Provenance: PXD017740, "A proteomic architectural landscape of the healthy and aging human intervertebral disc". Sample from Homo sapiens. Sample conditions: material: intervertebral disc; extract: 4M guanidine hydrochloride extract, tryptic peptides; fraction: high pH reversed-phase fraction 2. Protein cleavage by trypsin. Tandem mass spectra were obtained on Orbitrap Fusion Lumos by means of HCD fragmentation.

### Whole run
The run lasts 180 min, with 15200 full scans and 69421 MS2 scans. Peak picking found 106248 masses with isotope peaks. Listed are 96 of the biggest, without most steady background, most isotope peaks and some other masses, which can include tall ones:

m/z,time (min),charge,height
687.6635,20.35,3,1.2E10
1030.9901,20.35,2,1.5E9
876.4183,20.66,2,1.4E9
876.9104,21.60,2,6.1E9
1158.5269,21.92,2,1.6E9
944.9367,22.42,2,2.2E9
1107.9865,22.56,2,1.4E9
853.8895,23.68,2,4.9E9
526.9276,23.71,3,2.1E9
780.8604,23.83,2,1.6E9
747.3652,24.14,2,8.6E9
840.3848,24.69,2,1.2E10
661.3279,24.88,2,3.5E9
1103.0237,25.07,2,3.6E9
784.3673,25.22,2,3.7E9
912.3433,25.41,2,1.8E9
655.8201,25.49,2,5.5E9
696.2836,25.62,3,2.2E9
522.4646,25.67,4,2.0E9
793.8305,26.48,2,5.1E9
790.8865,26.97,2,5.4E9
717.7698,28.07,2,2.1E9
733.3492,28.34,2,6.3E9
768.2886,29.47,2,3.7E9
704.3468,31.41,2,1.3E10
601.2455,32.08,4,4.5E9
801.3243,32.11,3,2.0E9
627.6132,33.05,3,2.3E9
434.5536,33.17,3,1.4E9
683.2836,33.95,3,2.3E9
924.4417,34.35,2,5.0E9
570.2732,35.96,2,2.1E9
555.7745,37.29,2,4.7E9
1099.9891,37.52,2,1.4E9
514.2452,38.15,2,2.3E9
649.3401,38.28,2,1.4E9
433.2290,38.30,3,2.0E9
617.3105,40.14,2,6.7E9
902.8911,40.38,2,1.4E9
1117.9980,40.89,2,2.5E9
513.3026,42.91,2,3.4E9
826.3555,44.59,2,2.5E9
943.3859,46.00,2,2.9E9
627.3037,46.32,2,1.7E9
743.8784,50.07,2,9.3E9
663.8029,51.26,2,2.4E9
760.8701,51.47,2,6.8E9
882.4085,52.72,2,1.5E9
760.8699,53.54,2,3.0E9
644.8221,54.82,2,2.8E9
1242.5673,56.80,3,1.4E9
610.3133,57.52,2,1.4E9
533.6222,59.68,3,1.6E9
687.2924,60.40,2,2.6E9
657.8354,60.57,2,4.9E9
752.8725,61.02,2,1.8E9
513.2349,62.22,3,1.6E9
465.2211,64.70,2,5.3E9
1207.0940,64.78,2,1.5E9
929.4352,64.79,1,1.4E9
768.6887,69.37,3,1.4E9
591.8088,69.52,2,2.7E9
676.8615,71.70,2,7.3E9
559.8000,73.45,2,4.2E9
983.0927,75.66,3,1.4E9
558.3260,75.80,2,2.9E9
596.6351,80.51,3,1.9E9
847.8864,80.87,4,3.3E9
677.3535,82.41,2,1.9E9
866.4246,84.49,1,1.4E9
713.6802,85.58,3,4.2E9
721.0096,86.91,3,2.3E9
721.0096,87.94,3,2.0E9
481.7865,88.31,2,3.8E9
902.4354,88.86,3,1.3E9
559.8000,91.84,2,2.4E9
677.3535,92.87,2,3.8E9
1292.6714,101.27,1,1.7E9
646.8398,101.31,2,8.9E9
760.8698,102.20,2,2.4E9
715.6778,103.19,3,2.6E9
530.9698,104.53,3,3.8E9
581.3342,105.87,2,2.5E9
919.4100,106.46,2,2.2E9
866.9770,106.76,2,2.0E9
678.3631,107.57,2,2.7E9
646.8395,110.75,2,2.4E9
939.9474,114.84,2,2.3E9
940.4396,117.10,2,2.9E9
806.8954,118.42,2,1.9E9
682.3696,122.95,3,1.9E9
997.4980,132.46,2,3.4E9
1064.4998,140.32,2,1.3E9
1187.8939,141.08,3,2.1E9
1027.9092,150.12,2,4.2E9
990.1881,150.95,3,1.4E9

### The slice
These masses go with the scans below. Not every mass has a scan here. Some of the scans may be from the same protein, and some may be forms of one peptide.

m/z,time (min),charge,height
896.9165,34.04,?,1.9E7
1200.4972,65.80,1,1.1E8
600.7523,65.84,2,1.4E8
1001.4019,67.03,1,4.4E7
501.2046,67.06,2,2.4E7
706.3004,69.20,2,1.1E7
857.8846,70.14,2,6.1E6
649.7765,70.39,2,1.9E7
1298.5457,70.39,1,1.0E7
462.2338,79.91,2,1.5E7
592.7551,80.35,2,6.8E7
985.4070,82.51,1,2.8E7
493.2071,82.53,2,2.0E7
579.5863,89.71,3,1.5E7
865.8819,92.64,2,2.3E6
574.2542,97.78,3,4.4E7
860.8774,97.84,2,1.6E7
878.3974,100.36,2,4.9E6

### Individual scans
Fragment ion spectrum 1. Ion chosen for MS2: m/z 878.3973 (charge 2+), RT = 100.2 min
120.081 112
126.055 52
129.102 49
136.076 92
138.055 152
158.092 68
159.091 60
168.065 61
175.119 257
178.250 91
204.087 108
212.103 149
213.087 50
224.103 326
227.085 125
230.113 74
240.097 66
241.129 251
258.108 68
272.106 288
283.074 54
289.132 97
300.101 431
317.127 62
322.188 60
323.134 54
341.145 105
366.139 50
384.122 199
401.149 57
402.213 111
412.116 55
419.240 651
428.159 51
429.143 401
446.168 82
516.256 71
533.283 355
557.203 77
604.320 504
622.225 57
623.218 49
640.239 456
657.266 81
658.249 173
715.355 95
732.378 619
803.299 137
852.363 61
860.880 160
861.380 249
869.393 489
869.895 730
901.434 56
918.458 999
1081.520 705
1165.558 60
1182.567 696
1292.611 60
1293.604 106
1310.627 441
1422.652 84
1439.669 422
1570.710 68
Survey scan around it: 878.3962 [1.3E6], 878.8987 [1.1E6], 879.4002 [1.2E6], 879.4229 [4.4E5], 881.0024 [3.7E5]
Identified fragments: y1 at 175.119, y2 at 322.188, y3 at 419.240, y4 at 533.283, y5 at 604.320, y6 at 732.378, y7 at 918.458, y8 at 1081.520, y9 at 1182.567, y10 at 1310.627, y11 at 1439.669, b2 at 317.127, b3 at 446.168, y1-NH3 at 158.092, y3-NH3 at 402.213, y4-NH3 at 516.256, y6-NH3 at 715.355, y7-NH3 at 901.434, y10-H2O at 1292.611, y10-NH3 at 1293.604, y11-NH3 at 1422.652, b2-NH3 at 300.101, b3-H2O at 428.159, b3-NH3 at 429.143, b4-NH3 at 557.203, b5-H2O at 657.266, b5-NH3 at 658.249, a2 at 289.132, parent-H2O++ at 869.393, int(NP) at 212.103, int(QT) at 230.113, int(EQ-H2O) at 240.097, int(EQ) at 258.108, immonium F at 120.081, immonium Y at 136.076, immonium W at 159.091, parent-H2O++ isotope at 869.895
Peptide candidates:
  QM(cam)EQTYWQANPFR (confidence 65%)
  (cam)-QMEQTYWQANPFR (confidence 10%)
The peaks do not settle the modification site.
Protein: Cartilage oligomeric matrix protein (COMP, P49747), if the peptide is right

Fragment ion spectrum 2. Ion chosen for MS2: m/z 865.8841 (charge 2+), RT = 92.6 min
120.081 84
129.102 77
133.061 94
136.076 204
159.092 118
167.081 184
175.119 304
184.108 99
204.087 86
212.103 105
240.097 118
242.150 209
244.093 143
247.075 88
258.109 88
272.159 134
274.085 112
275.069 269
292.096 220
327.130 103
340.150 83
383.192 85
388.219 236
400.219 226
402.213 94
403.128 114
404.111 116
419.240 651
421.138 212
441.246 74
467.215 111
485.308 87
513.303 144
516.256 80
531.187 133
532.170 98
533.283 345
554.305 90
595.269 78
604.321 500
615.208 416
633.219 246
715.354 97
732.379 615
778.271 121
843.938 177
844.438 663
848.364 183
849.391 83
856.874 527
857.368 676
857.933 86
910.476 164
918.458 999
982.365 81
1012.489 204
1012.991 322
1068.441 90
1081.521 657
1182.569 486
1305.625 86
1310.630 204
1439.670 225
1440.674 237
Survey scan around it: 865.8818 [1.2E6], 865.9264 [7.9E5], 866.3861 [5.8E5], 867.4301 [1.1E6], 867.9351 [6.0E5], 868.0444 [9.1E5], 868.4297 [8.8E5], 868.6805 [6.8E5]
Identified fragments: y1 at 175.119, y3 at 419.240, y4 at 533.283, y5 at 604.321, y6 at 732.379, y7 at 918.458, y8 at 1081.521, y9 at 1182.569, y10 at 1310.630, y11 at 1439.670, b2 at 292.096, b3 at 421.138, y3-NH3 at 402.213, y4-NH3 at 516.256, y6-NH3 at 715.354, b2-H2O at 274.085, b2-NH3 at 275.069, b3-H2O at 403.128, b3-NH3 at 404.111, b4-H2O at 531.187, b4-NH3 at 532.170, b5-NH3 at 633.219, b7-NH3 at 982.365, parent-H2O++ at 856.874, parent-NH3++ at 857.368, int(NP-CO) at 184.108, int(NP) at 212.103, int(EQ-H2O) at 240.097, int(EQ) at 258.109, immonium F at 120.081, immonium Y at 136.076, immonium W at 159.092, y11 isotope at 1440.674
Peptide candidates:
  QM(diox)EQTYWQANPFR (confidence 90%)
Protein: Cartilage oligomeric matrix protein (COMP, P49747)

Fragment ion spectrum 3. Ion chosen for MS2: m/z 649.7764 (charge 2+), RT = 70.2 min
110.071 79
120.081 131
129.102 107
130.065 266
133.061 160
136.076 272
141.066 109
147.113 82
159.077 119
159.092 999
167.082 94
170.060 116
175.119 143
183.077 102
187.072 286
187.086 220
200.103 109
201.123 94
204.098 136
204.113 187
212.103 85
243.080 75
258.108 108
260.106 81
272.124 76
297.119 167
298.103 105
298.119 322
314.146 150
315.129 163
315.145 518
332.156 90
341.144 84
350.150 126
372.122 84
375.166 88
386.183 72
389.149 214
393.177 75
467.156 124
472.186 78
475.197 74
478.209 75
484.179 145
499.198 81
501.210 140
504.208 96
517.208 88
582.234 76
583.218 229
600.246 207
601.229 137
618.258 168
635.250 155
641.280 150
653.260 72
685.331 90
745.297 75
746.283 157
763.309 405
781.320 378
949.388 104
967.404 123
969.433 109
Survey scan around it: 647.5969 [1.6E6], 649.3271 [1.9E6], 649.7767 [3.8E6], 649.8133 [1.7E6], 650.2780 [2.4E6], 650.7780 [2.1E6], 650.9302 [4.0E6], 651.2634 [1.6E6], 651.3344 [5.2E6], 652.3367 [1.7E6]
Identified fragments: y1 at 133.061, y2 at 204.098, y3 at 332.156, b2 at 260.106, b3 at 389.149, b4 at 517.208, b5 at 618.258, b6 at 781.320, b7 at 967.404, y2-NH3 at 187.072, y3-H2O at 314.146, y3-NH3 at 315.129, y4-NH3 at 501.210, b2-NH3 at 243.080, b3-NH3 at 372.122, b4-H2O at 499.198, b5-H2O at 600.246, b5-NH3 at 601.229, b6-H2O at 763.309, b7-H2O at 949.388, int(QA) at 200.103, int(EQ) at 258.108, int(WQ) at 315.145, int(YW) at 350.150, int(QTY-H2O) at 375.166, int(WQA) at 386.183, int(QTY) at 393.177, int(YWQ) at 478.209, immonium Y at 136.076, immonium W at 159.092
Peptide candidates:
  QMEQTYWQAN (confidence 99%)
Protein: Cartilage oligomeric matrix protein (COMP, P49747)

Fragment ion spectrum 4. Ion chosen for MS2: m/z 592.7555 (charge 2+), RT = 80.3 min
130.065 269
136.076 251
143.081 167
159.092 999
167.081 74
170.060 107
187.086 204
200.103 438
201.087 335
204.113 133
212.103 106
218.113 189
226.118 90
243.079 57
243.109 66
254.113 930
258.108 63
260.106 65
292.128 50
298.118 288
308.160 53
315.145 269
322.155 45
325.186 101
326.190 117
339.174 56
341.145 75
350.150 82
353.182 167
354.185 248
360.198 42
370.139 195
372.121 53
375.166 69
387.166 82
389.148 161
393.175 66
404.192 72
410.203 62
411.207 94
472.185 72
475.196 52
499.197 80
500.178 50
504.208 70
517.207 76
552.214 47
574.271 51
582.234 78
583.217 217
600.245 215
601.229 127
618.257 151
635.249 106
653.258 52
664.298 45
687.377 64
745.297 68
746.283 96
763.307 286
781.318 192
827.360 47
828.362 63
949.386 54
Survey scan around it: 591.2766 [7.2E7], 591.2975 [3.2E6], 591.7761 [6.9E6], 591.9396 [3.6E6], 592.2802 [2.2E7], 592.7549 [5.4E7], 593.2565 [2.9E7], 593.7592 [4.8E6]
Relative to scan 3, the neutral mass is about 114.04 Da lighter. Recurring here: scan 3's b2, b3, b4, b5 and b6. Shifted by that mass: scan 3's y3 to 218.113 (y2 here).
Identified fragments: y2 at 218.113, y3 at 404.192, b2 at 260.106, b3 at 389.148, b4 at 517.207, b5 at 618.257, b6 at 781.318, y2-H2O at 200.103, y2-NH3 at 201.087, y3-NH3 at 387.166, b2-NH3 at 243.079, b3-NH3 at 372.121, b4-H2O at 499.197, b4-NH3 at 500.178, b5-H2O at 600.245, b5-NH3 at 601.229, b6-H2O at 763.307, b7-H2O at 949.386, int(QTY-H2O) at 375.166, int(QTY) at 393.175, immonium Y at 136.076, immonium W at 159.092
Peptide candidates:
  QMEQTYWQA (confidence 99%)
Protein: Cartilage oligomeric matrix protein (COMP, P49747)

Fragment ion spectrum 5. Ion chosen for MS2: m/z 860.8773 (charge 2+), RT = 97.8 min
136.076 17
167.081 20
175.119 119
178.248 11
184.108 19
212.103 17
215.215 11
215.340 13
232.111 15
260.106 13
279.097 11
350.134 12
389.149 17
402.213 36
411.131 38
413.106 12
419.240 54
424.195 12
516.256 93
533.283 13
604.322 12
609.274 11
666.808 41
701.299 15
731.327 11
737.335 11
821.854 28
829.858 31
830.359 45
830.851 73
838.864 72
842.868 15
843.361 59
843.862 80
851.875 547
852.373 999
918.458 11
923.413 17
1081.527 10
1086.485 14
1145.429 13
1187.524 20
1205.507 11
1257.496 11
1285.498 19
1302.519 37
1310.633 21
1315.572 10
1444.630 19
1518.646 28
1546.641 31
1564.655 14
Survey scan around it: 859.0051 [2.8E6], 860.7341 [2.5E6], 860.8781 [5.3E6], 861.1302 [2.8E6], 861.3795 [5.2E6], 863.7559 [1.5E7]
Against scan 2, the neutral mass is about 10.01 Da lighter. Recurring here: that scan's y1, y3, y4, y5, y7, y8 and y10. Shifted by that mass: that scan's b3 to 411.131.
Identified fragments: y1 at 175.119, y3 at 419.240, y4 at 533.283, y5 at 604.322, y7 at 918.458, y8 at 1081.527, y10 at 1310.633, y11++ at 731.327, b2 at 260.106, b3 at 411.131, b10 at 1302.519, b12 at 1546.641, y3-NH3 at 402.213, y4-NH3 at 516.256, y11-NH3 at 1444.630, b10-NH3 at 1285.498, a2 at 232.111, a12 at 1518.646, parent-H2O++ at 851.875, parent-NH3++ at 852.373, int(NP-CO) at 184.108, int(NP) at 212.103, immonium Y at 136.076
Peptide candidates:
  QMEQTYWQANPFR plus a sodium ion in place of a proton (+21.982 Da), site not determined (confidence 90%)
Protein: Cartilage oligomeric matrix protein (COMP, P49747)

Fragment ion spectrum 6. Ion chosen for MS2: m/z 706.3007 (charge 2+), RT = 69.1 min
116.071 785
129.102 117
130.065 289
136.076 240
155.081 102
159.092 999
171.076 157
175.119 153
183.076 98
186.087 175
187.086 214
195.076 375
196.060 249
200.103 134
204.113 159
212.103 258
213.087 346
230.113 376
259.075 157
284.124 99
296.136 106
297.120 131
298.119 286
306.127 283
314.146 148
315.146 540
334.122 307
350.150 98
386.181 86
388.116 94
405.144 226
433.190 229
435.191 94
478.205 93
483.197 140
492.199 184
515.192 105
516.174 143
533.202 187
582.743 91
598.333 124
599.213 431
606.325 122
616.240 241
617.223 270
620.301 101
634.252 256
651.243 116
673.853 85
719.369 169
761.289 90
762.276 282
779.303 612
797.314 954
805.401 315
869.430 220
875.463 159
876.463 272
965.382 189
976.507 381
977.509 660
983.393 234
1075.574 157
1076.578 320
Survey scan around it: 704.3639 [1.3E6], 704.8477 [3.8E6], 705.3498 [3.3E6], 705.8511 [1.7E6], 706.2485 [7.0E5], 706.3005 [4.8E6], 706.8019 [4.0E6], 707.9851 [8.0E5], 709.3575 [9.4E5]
Identified fragments: y1 at 116.071, y2 at 230.113, b3 at 405.144, b4 at 533.202, b5 at 634.252, b6 at 797.314, b7 at 983.393, y2-H2O at 212.103, y2-NH3 at 213.087, y3-NH3 at 284.124, b2-NH3 at 259.075, b3-NH3 at 388.116, b4-H2O at 515.192, b4-NH3 at 516.174, b5-H2O at 616.240, b5-NH3 at 617.223, b6-H2O at 779.303, b7-H2O at 965.382, int(AN) at 186.087, int(QA) at 200.103, int(QAN) at 314.146, int(WQ) at 315.146, int(YW) at 350.150, int(WQA) at 386.181, int(YWQ) at 478.205, immonium Y at 136.076, immonium W at 159.092
Peptide candidates:
  QM(ox)EQTYWQANP (confidence 99%)
Protein: Cartilage oligomeric matrix protein (COMP, P49747)

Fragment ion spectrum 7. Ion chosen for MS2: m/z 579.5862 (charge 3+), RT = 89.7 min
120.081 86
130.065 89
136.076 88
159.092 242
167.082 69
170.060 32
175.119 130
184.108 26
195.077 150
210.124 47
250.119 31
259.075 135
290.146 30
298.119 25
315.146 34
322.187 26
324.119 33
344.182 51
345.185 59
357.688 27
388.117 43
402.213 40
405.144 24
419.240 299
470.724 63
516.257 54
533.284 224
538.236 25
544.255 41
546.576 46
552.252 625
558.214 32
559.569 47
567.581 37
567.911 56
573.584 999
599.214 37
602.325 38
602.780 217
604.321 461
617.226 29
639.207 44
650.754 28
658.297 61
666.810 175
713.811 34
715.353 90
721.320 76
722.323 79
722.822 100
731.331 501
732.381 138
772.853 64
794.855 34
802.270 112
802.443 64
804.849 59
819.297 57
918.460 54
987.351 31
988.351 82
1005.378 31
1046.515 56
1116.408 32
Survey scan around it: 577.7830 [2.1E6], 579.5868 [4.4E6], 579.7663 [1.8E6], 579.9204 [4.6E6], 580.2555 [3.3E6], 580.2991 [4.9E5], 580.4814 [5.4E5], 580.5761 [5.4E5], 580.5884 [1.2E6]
Identified fragments: none made
Peptide candidates: not identified

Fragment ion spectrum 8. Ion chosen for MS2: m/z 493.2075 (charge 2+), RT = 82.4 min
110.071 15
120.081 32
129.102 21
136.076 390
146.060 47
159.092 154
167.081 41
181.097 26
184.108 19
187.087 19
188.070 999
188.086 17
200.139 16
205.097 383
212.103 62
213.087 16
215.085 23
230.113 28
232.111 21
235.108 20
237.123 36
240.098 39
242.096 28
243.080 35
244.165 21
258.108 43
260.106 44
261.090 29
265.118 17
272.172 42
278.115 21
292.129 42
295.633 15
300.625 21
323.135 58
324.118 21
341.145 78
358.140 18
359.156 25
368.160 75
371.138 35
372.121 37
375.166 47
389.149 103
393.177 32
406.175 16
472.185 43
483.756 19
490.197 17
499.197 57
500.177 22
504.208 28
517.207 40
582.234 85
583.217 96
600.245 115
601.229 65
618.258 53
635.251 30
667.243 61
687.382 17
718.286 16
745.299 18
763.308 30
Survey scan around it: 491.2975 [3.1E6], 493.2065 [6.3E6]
Against scan 4, this peptide measures about 199.10 Da lighter. Recurring here: scan 4's b2, b3, b4 and b5. Moved by the same mass: that scan's y3 to 205.097 (y1 here).
Identified fragments: y1 at 205.097, y2 at 368.160, b2 at 260.106, b3 at 389.149, b4 at 517.207, b5 at 618.258, y1-H2O at 187.087, b2-H2O at 242.096, b2-NH3 at 243.080, b3-H2O at 371.138, b3-NH3 at 372.121, b4-H2O at 499.197, b4-NH3 at 500.177, b5-H2O at 600.245, b5-NH3 at 601.229, b6-H2O at 763.308, a2 at 232.111, int(QT-H2O) at 212.103, int(QT) at 230.113, int(TY-CO) at 237.123, int(EQ-H2O) at 240.098, int(EQ) at 258.108, int(ME) at 261.090, int(TY) at 265.118, int(EQT-H2O) at 341.145, int(EQT) at 359.156, int(QTY-H2O) at 375.166, int(QTY) at 393.177, int(MEQT) at 490.197, immonium Y at 136.076, immonium W at 159.092
Peptide candidates:
  QMEQTYW (confidence 99%)
Protein: Cartilage oligomeric matrix protein (COMP, P49747)

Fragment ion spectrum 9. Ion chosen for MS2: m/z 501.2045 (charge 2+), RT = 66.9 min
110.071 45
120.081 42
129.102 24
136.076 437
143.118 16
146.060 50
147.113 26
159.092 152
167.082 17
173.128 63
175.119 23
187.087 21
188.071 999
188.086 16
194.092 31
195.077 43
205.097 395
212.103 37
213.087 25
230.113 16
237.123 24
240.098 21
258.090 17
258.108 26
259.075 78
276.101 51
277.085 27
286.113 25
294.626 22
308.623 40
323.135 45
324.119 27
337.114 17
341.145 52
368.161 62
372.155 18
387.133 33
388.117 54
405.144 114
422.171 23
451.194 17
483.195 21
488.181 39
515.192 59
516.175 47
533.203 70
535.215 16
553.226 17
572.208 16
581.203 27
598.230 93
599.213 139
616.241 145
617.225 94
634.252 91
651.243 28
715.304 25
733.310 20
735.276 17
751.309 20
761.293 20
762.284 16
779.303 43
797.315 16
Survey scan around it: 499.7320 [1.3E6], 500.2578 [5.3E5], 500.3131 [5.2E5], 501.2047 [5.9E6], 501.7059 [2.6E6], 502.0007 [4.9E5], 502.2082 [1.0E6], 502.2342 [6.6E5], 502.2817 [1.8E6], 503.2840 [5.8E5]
Relative to scan 8, the neutral mass is about 15.99 Da heavier. The peaks in common include that scan's y1 and y2. Shifted by that mass: scan 8's b2 to 276.101, b3 to 405.144, b4 to 533.203, b5 to 634.252.
Identified fragments: y1 at 205.097, y2 at 368.161, b2 at 276.101, b3 at 405.144, b4 at 533.203, b5 at 634.252, b6 at 797.315, y1-H2O at 187.087, y3-H2O at 451.194, b2-CH4SO at 212.103, b2-H2O at 258.090, b2-NH3 at 259.075, b3-CH4SO at 341.145, b3-H2O at 387.133, b3-NH3 at 388.117, b4-H2O at 515.192, b4-NH3 at 516.175, b5-H2O at 616.241, b5-NH3 at 617.225, b6-CH4SO at 733.310, b6-H2O at 779.303, int(QT) at 230.113, int(EQ-H2O) at 240.098, int(EQ) at 258.108, int(M(ox)E) at 277.085, immonium Y at 136.076, immonium W at 159.092
Peptide candidates:
  QM(ox)EQTYW (confidence 99%)
Protein: Cartilage oligomeric matrix protein (COMP, P49747)

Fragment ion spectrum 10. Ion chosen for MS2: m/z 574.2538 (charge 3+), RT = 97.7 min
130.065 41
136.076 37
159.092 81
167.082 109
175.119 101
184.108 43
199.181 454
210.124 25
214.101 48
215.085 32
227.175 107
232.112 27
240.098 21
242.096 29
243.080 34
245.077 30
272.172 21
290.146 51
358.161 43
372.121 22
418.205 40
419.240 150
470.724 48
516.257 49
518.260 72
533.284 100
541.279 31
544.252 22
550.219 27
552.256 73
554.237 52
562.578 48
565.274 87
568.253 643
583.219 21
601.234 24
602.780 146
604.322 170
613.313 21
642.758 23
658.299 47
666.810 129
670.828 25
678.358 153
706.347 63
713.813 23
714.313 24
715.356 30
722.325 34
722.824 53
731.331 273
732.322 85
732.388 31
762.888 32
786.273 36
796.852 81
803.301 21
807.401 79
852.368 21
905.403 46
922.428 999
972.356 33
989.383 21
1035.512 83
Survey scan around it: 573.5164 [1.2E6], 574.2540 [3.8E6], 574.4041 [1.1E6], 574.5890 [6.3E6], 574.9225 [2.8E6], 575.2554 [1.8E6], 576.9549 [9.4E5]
Same neutral mass and time as scan 5, whose y3, y4, y5 and y11++ are here too. So this is probably the same peptide, although on its own this scan gives no match.
Identified fragments: none made
Peptide candidates: no confident match

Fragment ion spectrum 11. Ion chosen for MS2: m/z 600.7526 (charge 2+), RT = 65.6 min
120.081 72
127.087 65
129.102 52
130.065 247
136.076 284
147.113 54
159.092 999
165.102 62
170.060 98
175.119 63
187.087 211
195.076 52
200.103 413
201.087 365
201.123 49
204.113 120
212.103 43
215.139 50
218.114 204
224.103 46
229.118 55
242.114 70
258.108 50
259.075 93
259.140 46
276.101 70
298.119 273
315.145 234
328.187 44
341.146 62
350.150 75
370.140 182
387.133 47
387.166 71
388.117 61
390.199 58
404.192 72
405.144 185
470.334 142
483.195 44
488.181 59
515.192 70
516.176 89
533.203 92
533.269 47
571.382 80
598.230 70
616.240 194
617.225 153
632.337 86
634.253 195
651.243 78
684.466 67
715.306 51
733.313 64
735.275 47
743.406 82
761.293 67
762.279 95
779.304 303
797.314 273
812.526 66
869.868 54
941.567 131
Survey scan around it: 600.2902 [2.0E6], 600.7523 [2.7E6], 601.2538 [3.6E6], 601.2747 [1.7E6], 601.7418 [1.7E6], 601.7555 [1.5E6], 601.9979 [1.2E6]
Compared with scan 4, this peptide measures about 15.99 Da heavier. Recurring here: that scan's y2 and y3. Moved by the same mass: scan 4's b2 to 276.101, b3 to 405.144, b4 to 533.203, b5 to 634.253, b6 to 797.314.
Identified fragments: y2 at 218.114, y3 at 404.192, b2 at 276.101, b3 at 405.144, b4 at 533.203, b5 at 634.253, b6 at 797.314, y2-H2O at 200.103, y2-NH3 at 201.087, y3-NH3 at 387.166, b2-CH4SO at 212.103, b2-NH3 at 259.075, b3-CH4SO at 341.146, b3-H2O at 387.133, b3-NH3 at 388.117, b4-H2O at 515.192, b4-NH3 at 516.176, b5-H2O at 616.240, b5-NH3 at 617.225, b6-CH4SO at 733.313, b6-H2O at 779.304, int(EQ) at 258.108, int(WQ) at 315.145, int(YW) at 350.150, immonium Y at 136.076, immonium W at 159.092
Peptide candidates:
  QM(ox)EQTYWQA (confidence 99%)
Protein: Cartilage oligomeric matrix protein (COMP, P49747)

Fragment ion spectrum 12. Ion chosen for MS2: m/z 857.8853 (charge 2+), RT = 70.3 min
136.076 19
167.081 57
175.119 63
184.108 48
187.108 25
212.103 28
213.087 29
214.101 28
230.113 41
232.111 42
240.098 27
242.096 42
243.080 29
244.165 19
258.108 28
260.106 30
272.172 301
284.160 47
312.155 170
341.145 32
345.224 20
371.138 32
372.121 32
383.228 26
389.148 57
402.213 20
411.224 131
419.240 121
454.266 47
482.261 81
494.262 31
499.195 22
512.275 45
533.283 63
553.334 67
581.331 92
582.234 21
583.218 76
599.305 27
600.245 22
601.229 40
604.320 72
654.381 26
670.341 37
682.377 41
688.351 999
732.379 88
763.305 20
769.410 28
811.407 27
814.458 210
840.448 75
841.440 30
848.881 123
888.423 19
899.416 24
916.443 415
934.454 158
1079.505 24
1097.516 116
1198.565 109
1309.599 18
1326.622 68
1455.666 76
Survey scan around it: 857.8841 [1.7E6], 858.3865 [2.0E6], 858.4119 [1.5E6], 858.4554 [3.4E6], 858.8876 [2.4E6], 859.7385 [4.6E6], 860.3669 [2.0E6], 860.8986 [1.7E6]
Relative to scan 5, the neutral mass is about 5.98 Da lighter. Recurring here: that scan's b2, y1, y3, y4 and y5.
Identified fragments: y1 at 175.119, y3 at 419.240, y4 at 533.283, y5 at 604.320, y6 at 732.379, y7 at 934.454, y8 at 1097.516, y9 at 1198.565, y10 at 1326.622, y11 at 1455.666, b2 at 260.106, b3 at 389.148, y3-NH3 at 402.213, y10-NH3 at 1309.599, b2-H2O at 242.096, b2-NH3 at 243.080, b3-H2O at 371.138, b3-NH3 at 372.121, b4-H2O at 499.195, b5-H2O at 600.245, b5-NH3 at 601.229, b6-H2O at 763.305, a2 at 232.111, parent-H2O++ at 848.881, immonium Y at 136.076
Peptide candidates:
  QMEQTYW(ox)QANPFR (confidence 90%)
Protein: Cartilage oligomeric matrix protein (COMP, P49747)

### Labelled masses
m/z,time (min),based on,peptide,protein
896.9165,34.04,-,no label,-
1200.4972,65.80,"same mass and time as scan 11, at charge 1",QM(ox)EQTYWQA,COMP
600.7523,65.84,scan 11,QM(ox)EQTYWQA,COMP
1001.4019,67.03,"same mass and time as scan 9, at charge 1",QM(ox)EQTYW,COMP
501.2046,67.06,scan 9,QM(ox)EQTYW,COMP
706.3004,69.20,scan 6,QM(ox)EQTYWQANP,COMP
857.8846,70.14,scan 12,QMEQTYW(ox)QANPFR,COMP
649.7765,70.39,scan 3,QMEQTYWQAN,COMP
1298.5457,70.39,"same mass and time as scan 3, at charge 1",QMEQTYWQAN,COMP
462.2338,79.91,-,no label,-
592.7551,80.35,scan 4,QMEQTYWQA,COMP
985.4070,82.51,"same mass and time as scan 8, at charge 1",QMEQTYW,COMP
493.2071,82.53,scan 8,QMEQTYW,COMP
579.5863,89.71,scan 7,no label,-
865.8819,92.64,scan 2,QM(diox)EQTYWQANPFR,COMP
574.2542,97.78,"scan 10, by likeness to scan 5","QMEQTYWQANPFR, carrying a sodium ion in place of a proton (+21.982 Da) at an undetermined site",COMP
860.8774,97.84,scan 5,"QMEQTYWQANPFR plus a sodium ion in place of a proton (+21.982 Da), site not determined",COMP
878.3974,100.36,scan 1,QM(cam)EQTYWQANPFR (uncertain),"COMP, if the peptide is right"

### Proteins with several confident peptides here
- Scans 2, 3, 4, 5, 6, 8, 9, 11 and 12: 5 peptides of Cartilage oligomeric matrix protein (COMP, P49747). These scans cover residues 616-628 of its 757 residues. Scan 1 may belong here too.